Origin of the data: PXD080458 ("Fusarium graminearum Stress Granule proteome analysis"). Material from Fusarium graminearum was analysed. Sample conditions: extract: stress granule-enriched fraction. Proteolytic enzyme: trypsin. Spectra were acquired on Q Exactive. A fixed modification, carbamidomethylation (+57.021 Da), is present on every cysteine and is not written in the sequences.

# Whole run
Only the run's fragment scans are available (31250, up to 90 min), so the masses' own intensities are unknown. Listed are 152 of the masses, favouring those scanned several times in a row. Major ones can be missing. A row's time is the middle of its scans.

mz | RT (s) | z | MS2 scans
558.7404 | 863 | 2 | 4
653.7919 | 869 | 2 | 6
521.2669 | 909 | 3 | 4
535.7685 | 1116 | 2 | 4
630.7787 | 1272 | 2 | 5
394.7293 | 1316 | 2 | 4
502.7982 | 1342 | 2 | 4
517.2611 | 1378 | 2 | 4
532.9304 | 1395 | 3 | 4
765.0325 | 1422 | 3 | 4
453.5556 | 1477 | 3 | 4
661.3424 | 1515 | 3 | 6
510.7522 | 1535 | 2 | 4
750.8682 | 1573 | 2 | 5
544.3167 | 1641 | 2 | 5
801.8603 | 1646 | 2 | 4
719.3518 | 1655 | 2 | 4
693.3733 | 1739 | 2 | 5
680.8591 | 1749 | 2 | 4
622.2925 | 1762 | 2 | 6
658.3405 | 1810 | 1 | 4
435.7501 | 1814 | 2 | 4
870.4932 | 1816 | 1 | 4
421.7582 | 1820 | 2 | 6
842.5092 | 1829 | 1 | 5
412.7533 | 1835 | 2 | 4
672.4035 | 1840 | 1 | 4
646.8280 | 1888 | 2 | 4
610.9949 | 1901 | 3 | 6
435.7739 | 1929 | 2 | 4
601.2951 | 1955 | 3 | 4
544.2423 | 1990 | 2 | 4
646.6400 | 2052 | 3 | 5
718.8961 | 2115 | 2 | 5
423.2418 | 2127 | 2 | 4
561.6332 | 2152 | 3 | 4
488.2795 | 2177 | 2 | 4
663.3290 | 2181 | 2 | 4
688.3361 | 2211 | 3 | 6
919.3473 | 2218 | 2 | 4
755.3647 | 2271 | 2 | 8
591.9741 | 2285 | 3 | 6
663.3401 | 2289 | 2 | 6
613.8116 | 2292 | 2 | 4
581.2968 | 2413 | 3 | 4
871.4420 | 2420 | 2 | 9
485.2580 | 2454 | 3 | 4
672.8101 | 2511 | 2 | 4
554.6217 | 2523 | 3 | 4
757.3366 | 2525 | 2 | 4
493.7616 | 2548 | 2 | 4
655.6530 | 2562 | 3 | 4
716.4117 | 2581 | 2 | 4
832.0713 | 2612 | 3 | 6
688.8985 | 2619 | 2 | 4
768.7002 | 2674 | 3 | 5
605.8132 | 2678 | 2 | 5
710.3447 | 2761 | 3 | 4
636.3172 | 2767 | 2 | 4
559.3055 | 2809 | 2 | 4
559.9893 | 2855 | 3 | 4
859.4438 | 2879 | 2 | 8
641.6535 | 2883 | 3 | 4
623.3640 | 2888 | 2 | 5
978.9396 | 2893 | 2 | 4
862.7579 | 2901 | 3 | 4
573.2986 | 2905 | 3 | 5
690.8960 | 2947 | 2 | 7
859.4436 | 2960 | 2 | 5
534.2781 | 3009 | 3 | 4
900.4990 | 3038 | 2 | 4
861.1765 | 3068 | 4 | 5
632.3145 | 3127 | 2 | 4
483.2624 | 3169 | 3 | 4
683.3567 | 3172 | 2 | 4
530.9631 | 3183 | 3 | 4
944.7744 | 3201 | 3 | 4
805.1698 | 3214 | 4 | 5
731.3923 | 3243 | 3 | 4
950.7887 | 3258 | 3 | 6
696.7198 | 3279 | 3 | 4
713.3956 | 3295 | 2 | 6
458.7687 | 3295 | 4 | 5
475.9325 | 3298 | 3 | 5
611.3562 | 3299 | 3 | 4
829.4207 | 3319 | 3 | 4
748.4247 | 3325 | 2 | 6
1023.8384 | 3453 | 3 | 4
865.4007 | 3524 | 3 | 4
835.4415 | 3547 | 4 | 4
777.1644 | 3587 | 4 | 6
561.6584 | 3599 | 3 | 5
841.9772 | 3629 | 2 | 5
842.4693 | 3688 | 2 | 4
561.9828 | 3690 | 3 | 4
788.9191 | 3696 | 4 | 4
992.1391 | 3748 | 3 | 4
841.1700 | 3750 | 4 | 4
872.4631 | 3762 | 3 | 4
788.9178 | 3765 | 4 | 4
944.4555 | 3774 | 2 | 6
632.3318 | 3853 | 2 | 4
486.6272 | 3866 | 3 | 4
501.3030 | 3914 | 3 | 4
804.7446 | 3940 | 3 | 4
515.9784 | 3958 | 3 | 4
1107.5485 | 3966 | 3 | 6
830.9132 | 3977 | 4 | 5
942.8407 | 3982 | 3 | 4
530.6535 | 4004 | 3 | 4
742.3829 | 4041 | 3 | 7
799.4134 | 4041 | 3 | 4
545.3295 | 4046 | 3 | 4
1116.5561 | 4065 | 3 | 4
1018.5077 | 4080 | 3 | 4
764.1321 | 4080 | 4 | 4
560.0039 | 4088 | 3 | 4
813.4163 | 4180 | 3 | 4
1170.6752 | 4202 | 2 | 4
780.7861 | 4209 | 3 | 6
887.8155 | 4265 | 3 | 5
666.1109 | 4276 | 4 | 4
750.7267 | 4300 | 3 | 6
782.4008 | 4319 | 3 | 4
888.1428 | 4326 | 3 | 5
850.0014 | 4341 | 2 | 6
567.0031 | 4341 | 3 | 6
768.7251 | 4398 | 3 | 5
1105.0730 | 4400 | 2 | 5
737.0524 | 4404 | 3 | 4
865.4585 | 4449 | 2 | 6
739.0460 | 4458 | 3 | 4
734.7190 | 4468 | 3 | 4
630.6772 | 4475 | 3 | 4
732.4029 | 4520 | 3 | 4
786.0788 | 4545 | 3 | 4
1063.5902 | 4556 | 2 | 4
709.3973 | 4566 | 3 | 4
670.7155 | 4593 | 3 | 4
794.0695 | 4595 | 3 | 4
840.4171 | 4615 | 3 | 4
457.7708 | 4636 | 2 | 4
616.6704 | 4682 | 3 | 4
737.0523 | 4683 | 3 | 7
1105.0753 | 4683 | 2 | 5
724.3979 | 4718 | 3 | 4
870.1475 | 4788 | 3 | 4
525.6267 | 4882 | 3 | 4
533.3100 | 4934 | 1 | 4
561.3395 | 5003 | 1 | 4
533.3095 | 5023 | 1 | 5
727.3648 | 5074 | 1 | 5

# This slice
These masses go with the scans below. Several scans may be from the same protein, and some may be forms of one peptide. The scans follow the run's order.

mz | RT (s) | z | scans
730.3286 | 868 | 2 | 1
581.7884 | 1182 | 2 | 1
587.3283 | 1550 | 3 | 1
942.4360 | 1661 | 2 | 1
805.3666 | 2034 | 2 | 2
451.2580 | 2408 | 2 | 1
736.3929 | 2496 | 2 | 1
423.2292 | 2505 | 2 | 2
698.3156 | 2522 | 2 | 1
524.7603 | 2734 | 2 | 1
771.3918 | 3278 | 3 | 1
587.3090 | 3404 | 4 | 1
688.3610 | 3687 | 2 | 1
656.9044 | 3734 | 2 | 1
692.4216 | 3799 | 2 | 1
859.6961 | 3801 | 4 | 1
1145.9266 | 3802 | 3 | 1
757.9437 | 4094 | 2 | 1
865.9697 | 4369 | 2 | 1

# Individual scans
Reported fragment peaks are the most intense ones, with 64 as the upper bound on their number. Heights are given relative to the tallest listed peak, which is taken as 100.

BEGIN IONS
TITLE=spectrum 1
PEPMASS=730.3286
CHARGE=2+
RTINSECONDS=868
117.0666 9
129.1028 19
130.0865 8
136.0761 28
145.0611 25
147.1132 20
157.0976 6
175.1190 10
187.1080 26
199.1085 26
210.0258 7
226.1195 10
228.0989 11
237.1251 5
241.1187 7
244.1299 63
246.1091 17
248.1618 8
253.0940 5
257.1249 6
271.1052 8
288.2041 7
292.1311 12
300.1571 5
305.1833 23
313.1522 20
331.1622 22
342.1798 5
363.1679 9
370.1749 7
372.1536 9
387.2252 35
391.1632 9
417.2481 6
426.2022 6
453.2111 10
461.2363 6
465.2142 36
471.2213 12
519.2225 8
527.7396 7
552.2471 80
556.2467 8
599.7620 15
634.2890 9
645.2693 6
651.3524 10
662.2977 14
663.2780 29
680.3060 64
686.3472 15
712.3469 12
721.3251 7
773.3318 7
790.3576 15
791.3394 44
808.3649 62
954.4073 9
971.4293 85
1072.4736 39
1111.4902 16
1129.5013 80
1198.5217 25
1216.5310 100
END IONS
Explained peaks: 147.1132 y1+, 248.1618 y2+, 305.1833 y3+, 465.2142 y4+, 552.2471 y5+, 680.3060 y6+, 808.3649 y7+, 971.4293 y8+, 1072.4736 y9+, 1129.5013 y10+, 1216.5310 y11+, 145.0611 b2+, 244.1299 b3+, 331.1622 b4+, 129.1028 y1-H2O+, 130.0865 y1-NH3+, 662.2977 y6-H2O+, 663.2780 y6-NH3+, 790.3576 y7-H2O+, 791.3394 y7-NH3+, 954.4073 y8-NH3+, 527.7396 y9-H2O++, 1111.4902 y10-H2O+, 556.2467 y10-H2O++, 1198.5217 y11-H2O+, 599.7620 y11-H2O++, 226.1195 b3-H2O+, 313.1522 b4-H2O+, 370.1749 b5-H2O+, 471.2213 b6-H2O+, 634.2890 b7-H2O+, 117.0666 a2+, 721.3251 precursor-H2O++, 157.0976 int GV, 187.1080 int VS, 228.0989 int SGT-H2O, 246.1091 int SGT, 257.1249 int QQ, 292.1311 int YQ, 136.0761 immonium Y
Possible sequences: {"SGVSGTYQQSCGTK": "99%"}
From: Gfo/Idh/MocA-like oxidoreductase N-terminal domain-containing protein (FUG_LOCUS477510, A0A2H3HBW3, Gibberella zeae)

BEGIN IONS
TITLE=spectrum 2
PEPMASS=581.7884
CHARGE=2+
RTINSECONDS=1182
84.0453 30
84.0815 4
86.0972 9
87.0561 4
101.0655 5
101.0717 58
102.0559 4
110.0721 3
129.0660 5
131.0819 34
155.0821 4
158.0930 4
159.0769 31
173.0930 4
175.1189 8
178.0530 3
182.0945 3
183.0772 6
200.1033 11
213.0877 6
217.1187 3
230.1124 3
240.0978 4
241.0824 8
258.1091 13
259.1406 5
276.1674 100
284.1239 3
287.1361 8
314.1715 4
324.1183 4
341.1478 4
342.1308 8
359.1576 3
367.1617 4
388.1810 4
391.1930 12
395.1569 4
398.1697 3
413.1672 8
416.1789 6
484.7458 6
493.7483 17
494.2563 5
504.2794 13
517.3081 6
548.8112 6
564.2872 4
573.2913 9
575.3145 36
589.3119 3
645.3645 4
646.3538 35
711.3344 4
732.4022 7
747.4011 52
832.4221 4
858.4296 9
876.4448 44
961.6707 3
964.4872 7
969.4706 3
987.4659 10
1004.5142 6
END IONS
Explained peaks: 175.1189 y1+, 276.1674 y2+, 391.1930 y3+, 504.2794 y4+, 575.3145 y5+, 646.3538 y6+, 747.4011 y7+, 876.4448 y8+, 159.0769 b2+, 287.1361 b3+, 416.1789 b4+, 158.0930 y1-NH3+, 858.4296 y8-H2O+, 493.7483 y9-H2O++, 398.1697 b4-H2O+, 131.0819 a2+, 259.1406 a3+, 388.1810 a4+, 155.0821 int TA-H2O, 173.0930 int TA, 200.1033 int AQ, 230.1124 int QE-CO, 240.0978 int QE-H2O, 258.1091 int QE, 341.1478 int QET-H2O, 359.1576 int QET, 84.0453 immonium E-H2O, 86.0972 immonium L/I, 101.0717 immonium Q, 102.0559 immonium E
Possible sequences: {"SAQETAALDTR": "99%"}
From: Gfo/Idh/MocA-like oxidoreductase N-terminal domain-containing protein (FUG_LOCUS477510, A0A2H3HBW3, Gibberella zeae)

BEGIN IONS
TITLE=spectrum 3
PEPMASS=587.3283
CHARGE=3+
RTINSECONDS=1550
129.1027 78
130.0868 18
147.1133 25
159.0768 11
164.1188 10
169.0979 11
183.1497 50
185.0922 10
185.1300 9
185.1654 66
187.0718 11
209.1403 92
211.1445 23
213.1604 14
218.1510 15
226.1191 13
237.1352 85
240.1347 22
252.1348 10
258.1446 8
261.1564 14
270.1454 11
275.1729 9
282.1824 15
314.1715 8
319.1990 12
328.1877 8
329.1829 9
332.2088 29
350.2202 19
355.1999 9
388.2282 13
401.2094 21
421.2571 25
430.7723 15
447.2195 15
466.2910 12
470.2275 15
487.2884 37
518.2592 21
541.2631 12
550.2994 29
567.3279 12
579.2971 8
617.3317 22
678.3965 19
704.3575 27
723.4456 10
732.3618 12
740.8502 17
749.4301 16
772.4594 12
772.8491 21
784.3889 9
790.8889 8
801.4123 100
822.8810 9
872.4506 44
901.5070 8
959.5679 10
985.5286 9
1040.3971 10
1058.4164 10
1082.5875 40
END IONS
Explained peaks: 147.1133 y1+, 261.1564 y2+, 447.2195 y4+, 518.2592 y5+, 617.3317 y6+, 704.3575 y7+, 801.4123 y8+, 401.2094 y8++, 872.4506 y9+, 985.5286 y10+, 1082.5875 y11+, 237.1352 b2+, 350.2202 b3+, 421.2571 b4+, 550.2994 b5+, 678.3965 b6+, 388.2282 b7++, 959.5679 b9+, 129.1027 y1-H2O+, 130.0868 y1-NH3+, 784.3889 y8-NH3+, 332.2088 b3-H2O+, 209.1403 a2+, 159.0768 int AD-CO, 169.0979 int AP, 183.1497 int PI-CO, 185.0922 int PS, 185.1300 int LA, 187.0718 int AD, 211.1445 int PI, 240.1347 int EK-H2O, 258.1446 int EK, 282.1824 int PIA, 314.1715 int LAE, 329.1829 int AEK, 355.1999 int EKP, 470.2275 int PSVAD, 541.2631 int PSVADA
Possible sequences: {"HVLAEKPIAPSVADANK": "99%"}
From: Gfo/Idh/MocA-like oxidoreductase N-terminal domain-containing protein (FUG_LOCUS477510, A0A2H3HBW3, Gibberella zeae)
Another precursor seems to contribute: LVDEM(ox)DHEATLPATAK (3+, m/z 586.29): 213.1604 b2+, 218.1510 y2+, 319.1990 y3+, 328.1877 b3+, 487.2884 y5+, 772.4594 y8+, 901.5070 y9+

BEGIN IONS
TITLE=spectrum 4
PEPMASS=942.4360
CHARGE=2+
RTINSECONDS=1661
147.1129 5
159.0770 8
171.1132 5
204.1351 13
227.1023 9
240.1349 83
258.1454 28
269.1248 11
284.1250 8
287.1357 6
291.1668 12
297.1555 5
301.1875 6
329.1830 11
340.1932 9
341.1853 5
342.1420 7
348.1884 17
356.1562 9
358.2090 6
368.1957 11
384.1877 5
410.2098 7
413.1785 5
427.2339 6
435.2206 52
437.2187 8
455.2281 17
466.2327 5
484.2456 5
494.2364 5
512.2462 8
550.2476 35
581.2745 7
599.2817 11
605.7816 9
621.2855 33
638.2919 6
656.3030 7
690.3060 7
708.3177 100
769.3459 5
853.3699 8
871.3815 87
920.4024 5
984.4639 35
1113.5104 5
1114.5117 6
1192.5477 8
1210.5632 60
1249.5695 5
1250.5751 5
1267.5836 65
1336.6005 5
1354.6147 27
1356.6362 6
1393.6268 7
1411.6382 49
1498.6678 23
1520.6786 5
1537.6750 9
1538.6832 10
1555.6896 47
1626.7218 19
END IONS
Explained peaks: 147.1129 y1+, 204.1351 y2+, 291.1668 y3+, 348.1884 y4+, 435.2206 y5+, 550.2476 y6+, 621.2855 y7+, 708.3177 y8+, 871.3815 y9+, 984.4639 y10+, 1113.5104 y11+, 1210.5632 y12+, 605.7816 y12++, 1267.5836 y13+, 1354.6147 y14+, 1411.6382 y15+, 1498.6678 y16+, 1555.6896 y17+, 1626.7218 y18+, 159.0770 b2+, 258.1454 b3+, 329.1830 b4+, 690.3060 y8-H2O+, 853.3699 y9-H2O+, 1192.5477 y12-H2O+, 1249.5695 y13-H2O+, 1336.6005 y14-H2O+, 1393.6268 y15-H2O+, 1537.6750 y17-H2O+, 769.3459 y17-H2O++, 240.1349 b3-H2O+, 368.1957 b5-H2O+, 455.2281 b6-H2O+, 512.2462 b7-H2O+, 599.2817 b8-H2O+, 656.3030 b9-H2O+, 301.1875 a4+, 171.1132 int VA, 227.1023 int PE, 284.1250 int GPE, 1114.5117 y11+ 13C, 1250.5751 y13-H2O+ 13C, 1538.6832 y17-H2O+ 13C
Possible sequences: {"GTVAGSGSGPELYSADSGSGK": "99%"}
From: Gfo/Idh/MocA-like oxidoreductase N-terminal domain-containing protein (FUG_LOCUS477510, A0A2H3HBW3, Gibberella zeae)

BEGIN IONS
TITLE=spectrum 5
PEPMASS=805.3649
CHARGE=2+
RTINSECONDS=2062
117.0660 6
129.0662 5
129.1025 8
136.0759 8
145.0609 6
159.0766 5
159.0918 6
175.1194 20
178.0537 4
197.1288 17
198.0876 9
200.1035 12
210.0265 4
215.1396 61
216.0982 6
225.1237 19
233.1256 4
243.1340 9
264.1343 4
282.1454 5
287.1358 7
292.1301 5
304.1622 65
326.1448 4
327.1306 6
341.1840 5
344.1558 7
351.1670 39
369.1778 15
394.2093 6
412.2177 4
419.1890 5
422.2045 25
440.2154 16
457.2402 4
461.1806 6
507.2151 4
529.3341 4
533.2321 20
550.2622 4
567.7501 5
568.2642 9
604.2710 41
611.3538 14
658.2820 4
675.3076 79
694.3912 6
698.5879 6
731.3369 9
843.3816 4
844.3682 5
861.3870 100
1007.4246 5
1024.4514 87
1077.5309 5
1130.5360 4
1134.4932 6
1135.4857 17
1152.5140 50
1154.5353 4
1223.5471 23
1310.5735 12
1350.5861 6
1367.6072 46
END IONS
Explained peaks: 175.1194 y1+, 304.1622 y2+, 419.1890 y3+, 533.2321 y4+, 604.2710 y5+, 675.3076 y6+, 861.3870 y7+, 1024.4514 y8+, 1152.5140 y9+, 1223.5471 y10+, 1310.5735 y11+, 1367.6072 y12+, 243.1340 b2+, 287.1358 y2-NH3+, 658.2820 y6-NH3+, 843.3816 y7-H2O+, 844.3682 y7-NH3+, 1007.4246 y8-NH3+, 1134.4932 y9-H2O+, 1135.4857 y9-NH3+, 567.7501 y9-H2O++, 1350.5861 y12-NH3+, 225.1237 b2-H2O+, 282.1454 b3-H2O+, 369.1778 b4-H2O+, 440.2154 b5-H2O+, 731.3369 b7-H2O+, 215.1396 a2+, 117.0660 int GS-CO, 145.0609 int GS, 159.0766 int SA, 198.0876 int GSA-H2O, 200.1035 int AQ, 216.0982 int GSA, 264.1343 int QY-CO, 292.1301 int QY, 344.1558 int GSAQ, 136.0759 immonium Y, 159.0918 immonium W
Possible sequences: {"EIGSAQYWAANDER": "99%"}
From: Methyltransferase (FUG_LOCUS386977, A0A4E9EAK2, Gibberella zeae)

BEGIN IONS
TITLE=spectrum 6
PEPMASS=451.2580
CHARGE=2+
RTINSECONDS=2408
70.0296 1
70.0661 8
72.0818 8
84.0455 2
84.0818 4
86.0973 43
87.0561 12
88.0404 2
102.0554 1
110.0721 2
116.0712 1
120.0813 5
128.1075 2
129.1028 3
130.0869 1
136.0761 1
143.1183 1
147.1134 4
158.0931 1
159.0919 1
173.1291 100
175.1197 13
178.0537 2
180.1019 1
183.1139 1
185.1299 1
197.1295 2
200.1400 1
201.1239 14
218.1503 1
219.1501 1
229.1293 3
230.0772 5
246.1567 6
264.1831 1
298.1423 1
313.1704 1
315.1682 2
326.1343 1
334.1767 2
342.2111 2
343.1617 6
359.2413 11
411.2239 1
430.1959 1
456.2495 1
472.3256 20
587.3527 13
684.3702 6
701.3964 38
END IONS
Explained peaks: 175.1197 y1+, 246.1567 y2+, 359.2413 y3+, 472.3256 y4+, 587.3527 y5+, 701.3964 y6+, 201.1239 b2+, 315.1682 b3+, 430.1959 b4+, 158.0931 y1-NH3+, 229.1293 y2-NH3+, 342.2111 y3-NH3+, 684.3702 y6-NH3+, 183.1139 b2-H2O+, 298.1423 b3-NH3+, 173.1291 a2+, 185.1299 int LA, 230.0772 int ND, 343.1617 int LND, 456.2495 int LNDL, 86.0973 immonium L/I, 87.0561 immonium N, 88.0404 immonium D
Possible sequences: {"SLNDLLAR": "99%"}
From: Gfo/Idh/MocA-like oxidoreductase N-terminal domain-containing protein (FUG_LOCUS477510, A0A2H3HBW3, Gibberella zeae)

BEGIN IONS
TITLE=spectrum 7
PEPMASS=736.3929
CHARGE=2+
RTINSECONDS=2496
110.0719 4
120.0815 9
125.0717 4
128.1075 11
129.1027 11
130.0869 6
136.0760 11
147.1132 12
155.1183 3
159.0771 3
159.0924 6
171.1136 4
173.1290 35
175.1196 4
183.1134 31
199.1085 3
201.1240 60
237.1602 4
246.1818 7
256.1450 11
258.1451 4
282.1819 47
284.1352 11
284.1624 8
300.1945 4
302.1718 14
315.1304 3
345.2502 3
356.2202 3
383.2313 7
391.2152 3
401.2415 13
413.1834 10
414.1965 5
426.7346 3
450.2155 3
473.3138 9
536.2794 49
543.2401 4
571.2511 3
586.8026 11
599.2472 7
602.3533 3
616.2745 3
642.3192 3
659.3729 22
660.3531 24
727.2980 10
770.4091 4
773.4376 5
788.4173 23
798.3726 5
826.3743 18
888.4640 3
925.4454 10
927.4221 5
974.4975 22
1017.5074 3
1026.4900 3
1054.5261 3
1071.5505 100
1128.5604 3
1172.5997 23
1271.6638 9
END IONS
Explained peaks: 147.1132 y1+, 246.1818 y2+, 345.2502 y3+, 473.3138 y4+, 602.3533 y5+, 659.3729 y6+, 788.4173 y7+, 974.4975 y8+, 1071.5505 y9+, 536.2794 y9++, 1172.5997 y10+, 586.8026 y10++, 1271.6638 y11+, 201.1240 b2+, 300.1945 b3+, 401.2415 b4+, 129.1027 y1-H2O+, 130.0869 y1-NH3+, 770.4091 y7-H2O+, 1054.5261 y9-NH3+, 183.1134 b2-H2O+, 282.1819 b3-H2O+, 383.2313 b4-H2O+, 173.1290 a2+, 171.1136 int TP-CO, 199.1085 int TP, 284.1624 int TVT-H2O, 302.1718 int TVT, 315.1304 int GEQ, 413.1834 int PWE, 414.1965 int GEQV, 599.2472 int PWEGE, 159.0924 immonium W
Possible sequences: {"VTVTPWEGEQVVK": "99%"}
From: Gfo/Idh/MocA-like oxidoreductase N-terminal domain-containing protein (FUG_LOCUS477510, A0A2H3HBW3, Gibberella zeae)

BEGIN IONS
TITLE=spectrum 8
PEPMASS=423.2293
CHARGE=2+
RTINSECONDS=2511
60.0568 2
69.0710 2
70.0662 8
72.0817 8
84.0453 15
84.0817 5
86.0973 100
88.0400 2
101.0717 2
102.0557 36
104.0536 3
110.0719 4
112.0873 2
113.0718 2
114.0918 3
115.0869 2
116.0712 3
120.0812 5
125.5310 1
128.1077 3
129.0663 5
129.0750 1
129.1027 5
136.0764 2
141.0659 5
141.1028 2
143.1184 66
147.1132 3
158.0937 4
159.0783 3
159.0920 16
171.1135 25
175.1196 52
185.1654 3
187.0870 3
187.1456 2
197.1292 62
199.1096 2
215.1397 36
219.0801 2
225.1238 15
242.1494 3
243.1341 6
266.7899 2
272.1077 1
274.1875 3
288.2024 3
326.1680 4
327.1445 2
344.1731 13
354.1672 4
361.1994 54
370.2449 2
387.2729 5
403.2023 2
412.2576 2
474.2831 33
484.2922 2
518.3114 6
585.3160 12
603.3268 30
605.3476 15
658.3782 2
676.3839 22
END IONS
Explained peaks: none
Possible sequences: unknown

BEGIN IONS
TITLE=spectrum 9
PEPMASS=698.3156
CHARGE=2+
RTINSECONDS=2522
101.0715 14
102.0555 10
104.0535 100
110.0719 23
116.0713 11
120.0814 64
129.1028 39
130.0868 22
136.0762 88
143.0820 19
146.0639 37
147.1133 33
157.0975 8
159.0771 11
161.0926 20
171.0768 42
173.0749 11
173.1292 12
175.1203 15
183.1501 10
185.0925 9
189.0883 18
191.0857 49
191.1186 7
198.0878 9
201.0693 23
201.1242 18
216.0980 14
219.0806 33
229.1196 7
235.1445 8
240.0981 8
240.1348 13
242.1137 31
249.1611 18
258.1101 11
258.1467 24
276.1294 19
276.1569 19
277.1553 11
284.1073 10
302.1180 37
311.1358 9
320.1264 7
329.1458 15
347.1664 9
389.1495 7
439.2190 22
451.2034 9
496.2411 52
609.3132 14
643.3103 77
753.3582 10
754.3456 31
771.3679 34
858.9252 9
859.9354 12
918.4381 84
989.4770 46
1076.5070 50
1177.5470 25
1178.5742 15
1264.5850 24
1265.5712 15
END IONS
Explained peaks: 147.1133 y1+, 276.1569 y2+, 439.2190 y3+, 496.2411 y4+, 643.3103 y5+, 771.3679 y6+, 918.4381 y7+, 989.4770 y8+, 1076.5070 y9+, 1177.5470 y10+, 1264.5850 y11+, 219.0806 b2+, 320.1264 b3+, 129.1028 y1-H2O+, 130.0868 y1-NH3+, 258.1467 y2-H2O+, 753.3582 y6-H2O+, 754.3456 y6-NH3+, 201.0693 b2-H2O+, 302.1180 b3-H2O+, 389.1495 b4-H2O+, 191.0857 a2+, 159.0771 int SA, 161.0926 int ST-CO, 171.0768 int ST-H2O, 189.0883 int ST, 101.0715 immonium Q, 102.0555 immonium E, 104.0535 immonium M, 120.0814 immonium F, 136.0762 immonium Y
Possible sequences: {"MSTSAFQFGYEK": "99%"}
From: Gfo/Idh/MocA-like oxidoreductase N-terminal domain-containing protein (FUG_LOCUS477510, A0A2H3HBW3, Gibberella zeae)

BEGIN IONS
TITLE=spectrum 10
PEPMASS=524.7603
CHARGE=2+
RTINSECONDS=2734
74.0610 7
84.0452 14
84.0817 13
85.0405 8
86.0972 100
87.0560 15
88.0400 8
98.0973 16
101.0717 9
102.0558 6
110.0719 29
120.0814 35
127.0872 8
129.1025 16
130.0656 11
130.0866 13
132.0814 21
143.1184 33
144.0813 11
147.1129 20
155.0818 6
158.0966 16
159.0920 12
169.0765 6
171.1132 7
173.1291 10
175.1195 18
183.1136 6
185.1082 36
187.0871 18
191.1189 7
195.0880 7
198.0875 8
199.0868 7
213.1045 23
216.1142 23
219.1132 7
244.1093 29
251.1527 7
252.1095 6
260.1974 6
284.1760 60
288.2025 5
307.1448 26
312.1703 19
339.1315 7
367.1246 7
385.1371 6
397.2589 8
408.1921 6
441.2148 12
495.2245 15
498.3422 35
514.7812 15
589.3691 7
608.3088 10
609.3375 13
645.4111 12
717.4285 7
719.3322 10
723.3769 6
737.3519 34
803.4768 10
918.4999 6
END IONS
Explained peaks: none
Possible sequences: not identified

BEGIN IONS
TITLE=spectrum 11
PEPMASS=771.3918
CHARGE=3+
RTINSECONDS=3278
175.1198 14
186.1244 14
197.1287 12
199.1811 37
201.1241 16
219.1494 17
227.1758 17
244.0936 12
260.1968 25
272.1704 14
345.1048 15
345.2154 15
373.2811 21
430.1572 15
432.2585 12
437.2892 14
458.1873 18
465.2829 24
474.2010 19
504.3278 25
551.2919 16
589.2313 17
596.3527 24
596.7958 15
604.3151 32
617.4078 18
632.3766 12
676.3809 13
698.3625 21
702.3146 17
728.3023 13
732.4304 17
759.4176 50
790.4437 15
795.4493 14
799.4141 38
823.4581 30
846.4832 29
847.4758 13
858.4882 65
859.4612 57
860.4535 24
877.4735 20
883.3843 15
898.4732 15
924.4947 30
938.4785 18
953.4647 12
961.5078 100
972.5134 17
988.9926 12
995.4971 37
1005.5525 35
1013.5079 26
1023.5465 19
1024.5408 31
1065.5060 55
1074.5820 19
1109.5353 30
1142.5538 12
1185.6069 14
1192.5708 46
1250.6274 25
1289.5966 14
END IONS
Explained peaks: 175.1198 y1+, 551.2919 y4+, 698.3625 y5+, 799.4141 y6+, 898.4732 y7+, 1013.5079 y8+, 1142.5538 y9+, 1289.5966 y10+, 924.4947 b9+, 1023.5465 b10+, 995.4971 y8-H2O+, 1005.5525 b10-H2O+
Possible sequences: {"KPTQSPEGVVFEDVTFTQFR": "90%"}
From: AMP-dependent synthetase/ligase domain-containing protein (MDCFG202_LOCUS170746, A0A9N8NI77, Gibberella zeae)

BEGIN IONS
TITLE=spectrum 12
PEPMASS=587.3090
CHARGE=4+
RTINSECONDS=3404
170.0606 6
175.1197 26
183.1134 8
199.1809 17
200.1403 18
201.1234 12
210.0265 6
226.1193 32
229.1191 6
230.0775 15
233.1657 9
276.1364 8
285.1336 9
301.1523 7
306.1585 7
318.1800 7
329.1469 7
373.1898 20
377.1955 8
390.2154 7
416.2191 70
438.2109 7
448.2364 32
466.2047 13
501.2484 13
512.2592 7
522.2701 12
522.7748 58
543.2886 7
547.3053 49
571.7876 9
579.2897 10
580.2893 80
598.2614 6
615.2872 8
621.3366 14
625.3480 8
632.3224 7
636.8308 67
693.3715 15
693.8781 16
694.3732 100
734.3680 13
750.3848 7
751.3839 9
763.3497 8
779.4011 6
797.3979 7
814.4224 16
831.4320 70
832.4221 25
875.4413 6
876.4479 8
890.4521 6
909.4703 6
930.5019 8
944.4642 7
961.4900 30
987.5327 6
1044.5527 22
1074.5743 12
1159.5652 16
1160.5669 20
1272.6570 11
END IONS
Explained peaks: 175.1197 y1+, 306.1585 y2+, 377.1955 y3+, 448.2364 y4+, 547.3053 y5+, 694.3732 y6+, 831.4320 y7+, 416.2191 y7++, 930.5019 y8+, 987.5327 y9+, 1044.5527 y10+, 522.7748 y10++, 1159.5652 y11+, 580.2893 y11++, 1272.6570 y12+, 636.8308 y12++, 693.3715 y13++, 200.1403 b2+, 814.4224 b8+, 961.4900 b9+, 1074.5743 b10+, 183.1134 b2-NH3+, 797.3979 b8-NH3+, 944.4642 b9-NH3+, 201.1234 int LD-CO, 226.1193 int PQ, 229.1191 int LD, 230.0775 int DGG, 276.1364 int QF, 285.1336 int HF, 318.1800 int GFL, 329.1469 int DGGV, 373.1898 int PQF, 501.2484 int PQFQ, 615.2872 int PQFQGG, 693.8781 y13++ 13C, 1160.5669 y11+ 13C
Possible sequences: {"AKPQFQGGFLLDGGVHFVAAMR": "99%"}
From: Gfo/Idh/MocA-like oxidoreductase N-terminal domain-containing protein (FUG_LOCUS477510, A0A2H3HBW3, Gibberella zeae)

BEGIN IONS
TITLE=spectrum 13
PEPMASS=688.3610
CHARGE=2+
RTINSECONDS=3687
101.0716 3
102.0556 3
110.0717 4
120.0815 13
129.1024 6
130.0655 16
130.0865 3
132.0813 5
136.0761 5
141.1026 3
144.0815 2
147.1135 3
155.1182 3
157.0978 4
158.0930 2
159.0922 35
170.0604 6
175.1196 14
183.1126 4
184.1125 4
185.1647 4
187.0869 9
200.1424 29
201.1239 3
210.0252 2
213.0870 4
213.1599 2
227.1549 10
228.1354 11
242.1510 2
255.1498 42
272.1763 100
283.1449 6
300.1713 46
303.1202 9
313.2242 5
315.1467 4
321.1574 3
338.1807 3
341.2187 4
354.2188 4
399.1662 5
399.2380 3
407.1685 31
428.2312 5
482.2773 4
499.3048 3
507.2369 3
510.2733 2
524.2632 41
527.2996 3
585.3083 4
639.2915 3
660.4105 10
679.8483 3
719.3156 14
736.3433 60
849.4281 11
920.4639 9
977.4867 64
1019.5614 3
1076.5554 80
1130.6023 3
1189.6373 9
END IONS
Explained peaks: 175.1196 y1+, 338.1807 y2+, 524.2632 y3+, 639.2915 y4+, 736.3433 y5+, 849.4281 y6+, 920.4639 y7+, 977.4867 y8+, 1076.5554 y9+, 1189.6373 y10+, 300.1713 b2+, 399.2380 b3+, 527.2996 b5+, 158.0930 y1-NH3+, 321.1574 y2-NH3+, 507.2369 y3-NH3+, 719.3156 y5-NH3+, 272.1763 a2+, 499.3048 a5+, 679.8483 precursor-NH3++, 129.1024 int VG-CO, 157.0978 int VG, 185.1647 int LV-CO, 213.0870 int PD, 213.1599 int LV, 228.1354 int VGA, 242.1510 int GAI, 341.2187 int LVGA, 399.1662 int PDW, 136.0761 immonium Y, 159.0922 immonium W
Possible sequences: {"WLVGAIPDWYR": "99%"}
From: Methyltransferase (FUG_LOCUS386977, A0A4E9EAK2, Gibberella zeae)

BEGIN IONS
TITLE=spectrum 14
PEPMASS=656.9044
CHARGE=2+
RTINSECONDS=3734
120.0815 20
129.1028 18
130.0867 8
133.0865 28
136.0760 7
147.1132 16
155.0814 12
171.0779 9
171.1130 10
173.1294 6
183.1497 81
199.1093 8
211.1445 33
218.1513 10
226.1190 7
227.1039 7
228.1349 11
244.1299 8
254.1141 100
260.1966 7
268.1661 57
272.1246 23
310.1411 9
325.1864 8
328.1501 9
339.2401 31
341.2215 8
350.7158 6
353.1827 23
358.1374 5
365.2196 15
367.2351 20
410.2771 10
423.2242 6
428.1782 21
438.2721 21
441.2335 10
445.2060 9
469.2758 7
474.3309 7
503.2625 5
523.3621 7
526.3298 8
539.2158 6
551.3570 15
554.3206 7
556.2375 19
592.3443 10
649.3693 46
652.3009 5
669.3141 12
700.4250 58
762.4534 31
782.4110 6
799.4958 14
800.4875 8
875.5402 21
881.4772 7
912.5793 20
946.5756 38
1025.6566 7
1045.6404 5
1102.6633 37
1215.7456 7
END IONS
Explained peaks: 147.1132 y1+, 218.1513 y2+, 365.2196 y3+, 592.3443 y6+, 649.3693 y7+, 325.1864 y7++, 762.4534 y8+, 875.5402 y9+, 946.5756 y10+, 1045.6404 y11+, 1102.6633 y12+, 1215.7456 y13+, 211.1445 b2+, 268.1661 b3+, 367.2351 b4+, 438.2721 b5+, 551.3570 b6+, 129.1028 y1-H2O+, 130.0867 y1-NH3+, 183.1497 a2+, 339.2401 a4+, 410.2771 a5+, 523.3621 a6+, 171.1130 int LG, 228.1349 int GVA, 341.2215 int LGVA, 120.0815 immonium F
Possible sequences: {"PLGVALIGGGLFAK": "99%"}
From: Gfo/Idh/MocA-like oxidoreductase N-terminal domain-containing protein (FUG_LOCUS477510, A0A2H3HBW3, Gibberella zeae)

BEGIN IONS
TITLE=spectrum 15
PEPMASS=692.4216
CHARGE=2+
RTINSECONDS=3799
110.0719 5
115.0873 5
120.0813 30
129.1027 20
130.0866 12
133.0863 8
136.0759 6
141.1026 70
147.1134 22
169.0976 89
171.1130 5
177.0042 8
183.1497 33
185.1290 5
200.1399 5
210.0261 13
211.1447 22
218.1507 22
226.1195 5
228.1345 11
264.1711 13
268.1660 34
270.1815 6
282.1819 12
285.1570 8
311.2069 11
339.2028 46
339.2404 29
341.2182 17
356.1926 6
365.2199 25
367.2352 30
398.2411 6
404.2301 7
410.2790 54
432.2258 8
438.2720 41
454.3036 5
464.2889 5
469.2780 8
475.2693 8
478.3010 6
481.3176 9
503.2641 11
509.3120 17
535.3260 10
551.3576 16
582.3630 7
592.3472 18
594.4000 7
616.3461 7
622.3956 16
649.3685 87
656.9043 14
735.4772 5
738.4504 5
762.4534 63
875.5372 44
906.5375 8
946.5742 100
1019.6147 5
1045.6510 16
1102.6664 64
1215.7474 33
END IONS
Relative to scan 14, the neutral mass is about 71.03 Da heavier. Recurring here: that scan's y6+, y7+, y8+, y9+, y10+, y11+, y12+ and y13+. Moved by the same mass: that scan's b2+ to 282.1819 (b3+ here), b3+ to 339.2028 (b4+ here), b4+ to 438.2720 (b5+ here), b5+ to 509.3120 (b6+ here), b6+ to 622.3956 (b7+ here).
Explained peaks: 147.1134 y1+, 218.1507 y2+, 365.2199 y3+, 478.3010 y4+, 535.3260 y5+, 592.3472 y6+, 649.3685 y7+, 762.4534 y8+, 875.5372 y9+, 946.5742 y10+, 1045.6510 y11+, 1102.6664 y12+, 1215.7474 y13+, 656.9043 y14++, 169.0976 b2+, 282.1819 b3+, 339.2028 b4+, 438.2720 b5+, 509.3120 b6+, 622.3956 b7+, 735.4772 b8+, 906.5375 b11+, 129.1027 y1-H2O+, 130.0866 y1-NH3+, 200.1399 y2-H2O+, 264.1711 b3-H2O+, 141.1026 a2+, 311.2069 a4+, 410.2790 a5+, 481.3176 a6+, 594.4000 a7+, 171.1130 int LG, 183.1497 int PL-CO, 185.1290 int AL, 211.1447 int PL, 228.1345 int GVA, 268.1660 int PLG, 270.1815 int LGV, 285.1570 int IGGG, 341.2182 int LGVA, 367.2352 int PLGV, 551.3576 int PLGVAL, 120.0813 immonium F
Possible sequences: {"APLGVALIGGGLFAK": "99%"}
From: Gfo/Idh/MocA-like oxidoreductase N-terminal domain-containing protein (FUG_LOCUS477510, A0A2H3HBW3, Gibberella zeae)

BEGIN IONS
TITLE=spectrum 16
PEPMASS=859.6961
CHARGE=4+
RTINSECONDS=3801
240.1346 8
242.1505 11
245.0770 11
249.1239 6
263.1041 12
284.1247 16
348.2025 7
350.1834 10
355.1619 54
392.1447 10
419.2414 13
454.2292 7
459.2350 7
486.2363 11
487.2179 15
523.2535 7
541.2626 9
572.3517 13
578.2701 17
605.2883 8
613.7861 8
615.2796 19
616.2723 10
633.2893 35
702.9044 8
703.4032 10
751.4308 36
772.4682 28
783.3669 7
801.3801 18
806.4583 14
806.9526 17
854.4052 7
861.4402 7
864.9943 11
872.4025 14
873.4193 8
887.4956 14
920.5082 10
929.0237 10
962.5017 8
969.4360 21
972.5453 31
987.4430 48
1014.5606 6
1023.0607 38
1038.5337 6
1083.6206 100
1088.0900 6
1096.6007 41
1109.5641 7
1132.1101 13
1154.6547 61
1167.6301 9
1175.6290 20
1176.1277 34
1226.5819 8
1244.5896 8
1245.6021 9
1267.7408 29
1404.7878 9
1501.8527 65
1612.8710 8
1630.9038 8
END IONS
Explained peaks: 572.3517 y5+, 772.4682 y7+, 887.4956 y8+, 1083.6206 y10+, 1154.6547 y11+, 1267.7408 y12+, 1404.7878 y13+, 702.9044 y13++, 1501.8527 y14+, 751.4308 y14++, 864.9943 y16++, 929.0237 y17++, 972.5453 y18++, 1023.0607 y19++, 1096.6007 y20++, 1132.1101 y21++, 1175.6290 y22++, 242.1505 b2+, 633.2893 b5+, 801.3801 b7+, 987.4430 b9+, 1244.5896 b12+, 1612.8710 y15-NH3+, 806.4583 y15-H2O++, 806.9526 y15-NH3++, 920.5082 y17-NH3++, 1014.5606 y19-NH3++, 1088.0900 y20-NH3++, 486.2363 b4-H2O+, 487.2179 b4-NH3+, 615.2796 b5-H2O+, 783.3669 b7-H2O+, 854.4052 b8-H2O+, 969.4360 b9-H2O+, 1226.5819 b12-H2O+, 240.1346 int PAA, 245.0770 int DE, 249.1239 int FT, 263.1041 int FD, 348.2025 int PHL, 355.1619 int PAAD, 392.1447 int FDE, 419.2414 int PHLA, 454.2292 int PAADV, 541.2626 int PAADVS, 703.4032 y13++ 13C, 1176.1277 y22++ 13C, 1245.6021 b12+ 13C
Possible sequences: {"QLFDEPAADVSAFTSQVQPHLAPVDTVNAVIR": "99%"}
From: Gfo/Idh/MocA-like oxidoreductase N-terminal domain-containing protein (FUG_LOCUS477510, A0A2H3HBW3, Gibberella zeae)

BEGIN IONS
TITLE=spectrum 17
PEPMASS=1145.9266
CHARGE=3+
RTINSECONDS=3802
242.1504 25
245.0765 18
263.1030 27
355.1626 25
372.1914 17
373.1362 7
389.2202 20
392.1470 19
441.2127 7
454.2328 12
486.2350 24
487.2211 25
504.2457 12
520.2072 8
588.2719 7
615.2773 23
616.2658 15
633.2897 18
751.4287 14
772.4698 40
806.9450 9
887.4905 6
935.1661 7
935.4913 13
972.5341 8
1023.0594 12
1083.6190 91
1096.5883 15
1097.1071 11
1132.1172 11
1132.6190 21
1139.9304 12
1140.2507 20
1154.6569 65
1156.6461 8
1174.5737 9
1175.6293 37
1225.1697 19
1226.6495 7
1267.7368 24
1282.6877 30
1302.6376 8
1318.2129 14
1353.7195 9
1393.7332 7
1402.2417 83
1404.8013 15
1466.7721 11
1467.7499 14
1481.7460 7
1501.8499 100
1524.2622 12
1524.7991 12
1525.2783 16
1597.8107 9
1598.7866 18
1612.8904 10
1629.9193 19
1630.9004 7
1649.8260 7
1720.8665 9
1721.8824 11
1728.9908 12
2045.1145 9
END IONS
The same neutral mass as scan 16, at another charge and at about the same time. Recurring here: that scan's y13+, y14+, y14++, y18++, y19++, y20++, y21++ and y22++.
Explained peaks: 772.4698 y7+, 887.4905 y8+, 1083.6190 y10+, 1154.6569 y11+, 1267.7368 y12+, 1404.8013 y13+, 1501.8499 y14+, 751.4287 y14++, 1629.9193 y15+, 1728.9908 y16+, 972.5341 y18++, 2045.1145 y19+, 1023.0594 y19++, 1096.5883 y20++, 1132.1172 y21++, 1175.6293 y22++, 1225.1697 y23++, 1282.6877 y24++, 1318.2129 y25++, 1353.7195 y26++, 1402.2417 y27++, 1466.7721 y28++, 1524.2622 y29++, 1597.8107 y30++, 242.1504 b2+, 389.2202 b3+, 504.2457 b4+, 633.2897 b5+, 1612.8904 y15-NH3+, 806.9450 y15-NH3++, 1393.7332 y27-NH3++, 372.1914 b3-NH3+, 486.2350 b4-H2O+, 487.2211 b4-NH3+, 615.2773 b5-H2O+, 616.2658 b5-NH3+, 1139.9304 precursor-H2O+++, 1140.2507 precursor-NH3+++, 245.0765 int DE, 263.1030 int FD, 355.1626 int PAAD, 392.1470 int FDE, 454.2328 int PAADV, 1132.6190 y21++ 13C
Possible sequences: {"QLFDEPAADVSAFTSQVQPHLAPVDTVNAVIR": "99%"}
From: Gfo/Idh/MocA-like oxidoreductase N-terminal domain-containing protein (FUG_LOCUS477510, A0A2H3HBW3, Gibberella zeae)

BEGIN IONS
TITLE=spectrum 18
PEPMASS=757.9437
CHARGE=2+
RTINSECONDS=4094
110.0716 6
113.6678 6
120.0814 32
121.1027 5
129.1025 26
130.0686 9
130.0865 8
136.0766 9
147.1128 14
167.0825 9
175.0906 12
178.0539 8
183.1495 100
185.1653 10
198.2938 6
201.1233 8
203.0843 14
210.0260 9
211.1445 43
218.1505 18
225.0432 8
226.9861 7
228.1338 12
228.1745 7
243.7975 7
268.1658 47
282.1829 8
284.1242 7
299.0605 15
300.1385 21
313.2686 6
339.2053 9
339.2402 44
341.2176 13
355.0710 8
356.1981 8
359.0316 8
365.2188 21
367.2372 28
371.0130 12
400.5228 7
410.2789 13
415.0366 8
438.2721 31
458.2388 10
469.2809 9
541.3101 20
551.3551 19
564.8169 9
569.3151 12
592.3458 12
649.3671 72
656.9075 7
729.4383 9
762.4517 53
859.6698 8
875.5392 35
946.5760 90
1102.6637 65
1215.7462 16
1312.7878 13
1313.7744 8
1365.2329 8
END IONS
Compared with scan 15, the neutral mass is about 131.04 Da heavier. Shared peaks include scan 15's y6+, y7+, y8+, y9+, y10+, y12+, y13+ and y14++. Moved by the same mass: scan 15's b2+ to 300.1385 (b3+ here), b5+ to 569.3151 (b6+ here).
Explained peaks: 147.1128 y1+, 218.1505 y2+, 365.2188 y3+, 592.3458 y6+, 649.3671 y7+, 762.4517 y8+, 875.5392 y9+, 438.2721 y9++, 946.5760 y10+, 1102.6637 y12+, 1215.7462 y13+, 656.9075 y14++, 203.0843 b2+, 300.1385 b3+, 569.3151 b6+, 129.1025 y1-H2O+, 130.0865 y1-NH3+, 201.1233 y2-NH3+, 175.0906 a2+, 183.1495 int PL-CO, 211.1445 int PL, 228.1338 int GVA, 268.1658 int PLG, 282.1829 int APL, 339.2053 int APLG, 341.2176 int LGVA, 367.2372 int PLGV, 551.3551 int PLGVAL, 120.0814 immonium F
Possible sequences: {"MAPLGVALIGGGLFAK": "99%"}
From: Gfo/Idh/MocA-like oxidoreductase N-terminal domain-containing protein (FUG_LOCUS477510, A0A2H3HBW3, Gibberella zeae)

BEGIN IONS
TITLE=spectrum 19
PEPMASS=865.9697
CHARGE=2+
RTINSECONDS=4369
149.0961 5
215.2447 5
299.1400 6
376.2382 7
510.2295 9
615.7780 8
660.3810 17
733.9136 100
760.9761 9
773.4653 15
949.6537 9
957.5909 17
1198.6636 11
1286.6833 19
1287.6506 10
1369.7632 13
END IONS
Explained peaks: 660.3810 y6+, 773.4653 y7+, 957.5909 y9+, 1369.7632 y12+, 733.9136 y13++
Possible sequences: {"YTPPWEALIAPAFVR": "90%"}
From: AAA+ ATPase domain-containing protein (FUG_LOCUS356197, A0A2H3FWV9, Gibberella zeae)

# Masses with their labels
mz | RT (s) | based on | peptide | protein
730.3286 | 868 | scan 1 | SGVSGTYQQSCGTK | Gfo/Idh/MocA-like oxidoreductase N-terminal domain-containing protein (A0A2H3HBW3)
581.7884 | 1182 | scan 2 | SAQETAALDTR | Gfo/Idh/MocA-like oxidoreductase N-terminal domain-containing protein (A0A2H3HBW3)
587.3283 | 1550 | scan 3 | HVLAEKPIAPSVADANK | Gfo/Idh/MocA-like oxidoreductase N-terminal domain-containing protein (A0A2H3HBW3)
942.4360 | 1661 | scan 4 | GTVAGSGSGPELYSADSGSGK | Gfo/Idh/MocA-like oxidoreductase N-terminal domain-containing protein (A0A2H3HBW3)
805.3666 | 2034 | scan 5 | EIGSAQYWAANDER | Methyltransferase (A0A4E9EAK2)
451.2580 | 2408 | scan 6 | SLNDLLAR | Gfo/Idh/MocA-like oxidoreductase N-terminal domain-containing protein (A0A2H3HBW3)
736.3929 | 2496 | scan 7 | VTVTPWEGEQVVK | Gfo/Idh/MocA-like oxidoreductase N-terminal domain-containing protein (A0A2H3HBW3)
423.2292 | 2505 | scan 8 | unassigned | -
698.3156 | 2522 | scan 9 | MSTSAFQFGYEK | Gfo/Idh/MocA-like oxidoreductase N-terminal domain-containing protein (A0A2H3HBW3)
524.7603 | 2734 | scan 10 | unassigned | -
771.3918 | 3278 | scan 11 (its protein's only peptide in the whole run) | KPTQSPEGVVFEDVTFTQFR | AMP-dependent synthetase/ligase domain-containing protein (A0A9N8NI77) (rests on one peptide)
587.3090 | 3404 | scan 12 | AKPQFQGGFLLDGGVHFVAAMR | Gfo/Idh/MocA-like oxidoreductase N-terminal domain-containing protein (A0A2H3HBW3)
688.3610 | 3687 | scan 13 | WLVGAIPDWYR | Methyltransferase (A0A4E9EAK2)
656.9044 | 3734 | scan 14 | PLGVALIGGGLFAK | Gfo/Idh/MocA-like oxidoreductase N-terminal domain-containing protein (A0A2H3HBW3)
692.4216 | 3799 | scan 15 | APLGVALIGGGLFAK | Gfo/Idh/MocA-like oxidoreductase N-terminal domain-containing protein (A0A2H3HBW3)
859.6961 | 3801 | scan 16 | QLFDEPAADVSAFTSQVQPHLAPVDTVNAVIR | Gfo/Idh/MocA-like oxidoreductase N-terminal domain-containing protein (A0A2H3HBW3)
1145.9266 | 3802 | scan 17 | QLFDEPAADVSAFTSQVQPHLAPVDTVNAVIR | Gfo/Idh/MocA-like oxidoreductase N-terminal domain-containing protein (A0A2H3HBW3)
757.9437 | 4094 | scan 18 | MAPLGVALIGGGLFAK | Gfo/Idh/MocA-like oxidoreductase N-terminal domain-containing protein (A0A2H3HBW3)
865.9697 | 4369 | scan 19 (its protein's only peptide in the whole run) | YTPPWEALIAPAFVR | AAA+ ATPase domain-containing protein (A0A2H3FWV9) (rests on one peptide)

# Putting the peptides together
- Scans 1, 2, 3, 4, 6, 7, 9, 12, 14, 15, 16, 17 and 18: 12 peptides of Gfo/Idh/MocA-like oxidoreductase N-terminal domain-containing protein (FUG_LOCUS477510, A0A2H3HBW3, Gibberella zeae). These scans cover residues 1-16, 41-80, 108-124, 187-240, 243-268 and 278-290 of its 350 residues.
- Scans 5 and 13: 2 peptides of Methyltransferase (FUG_LOCUS386977, A0A4E9EAK2, Gibberella zeae). These scans cover residues 101-114 and 225-235 of its 392 residues.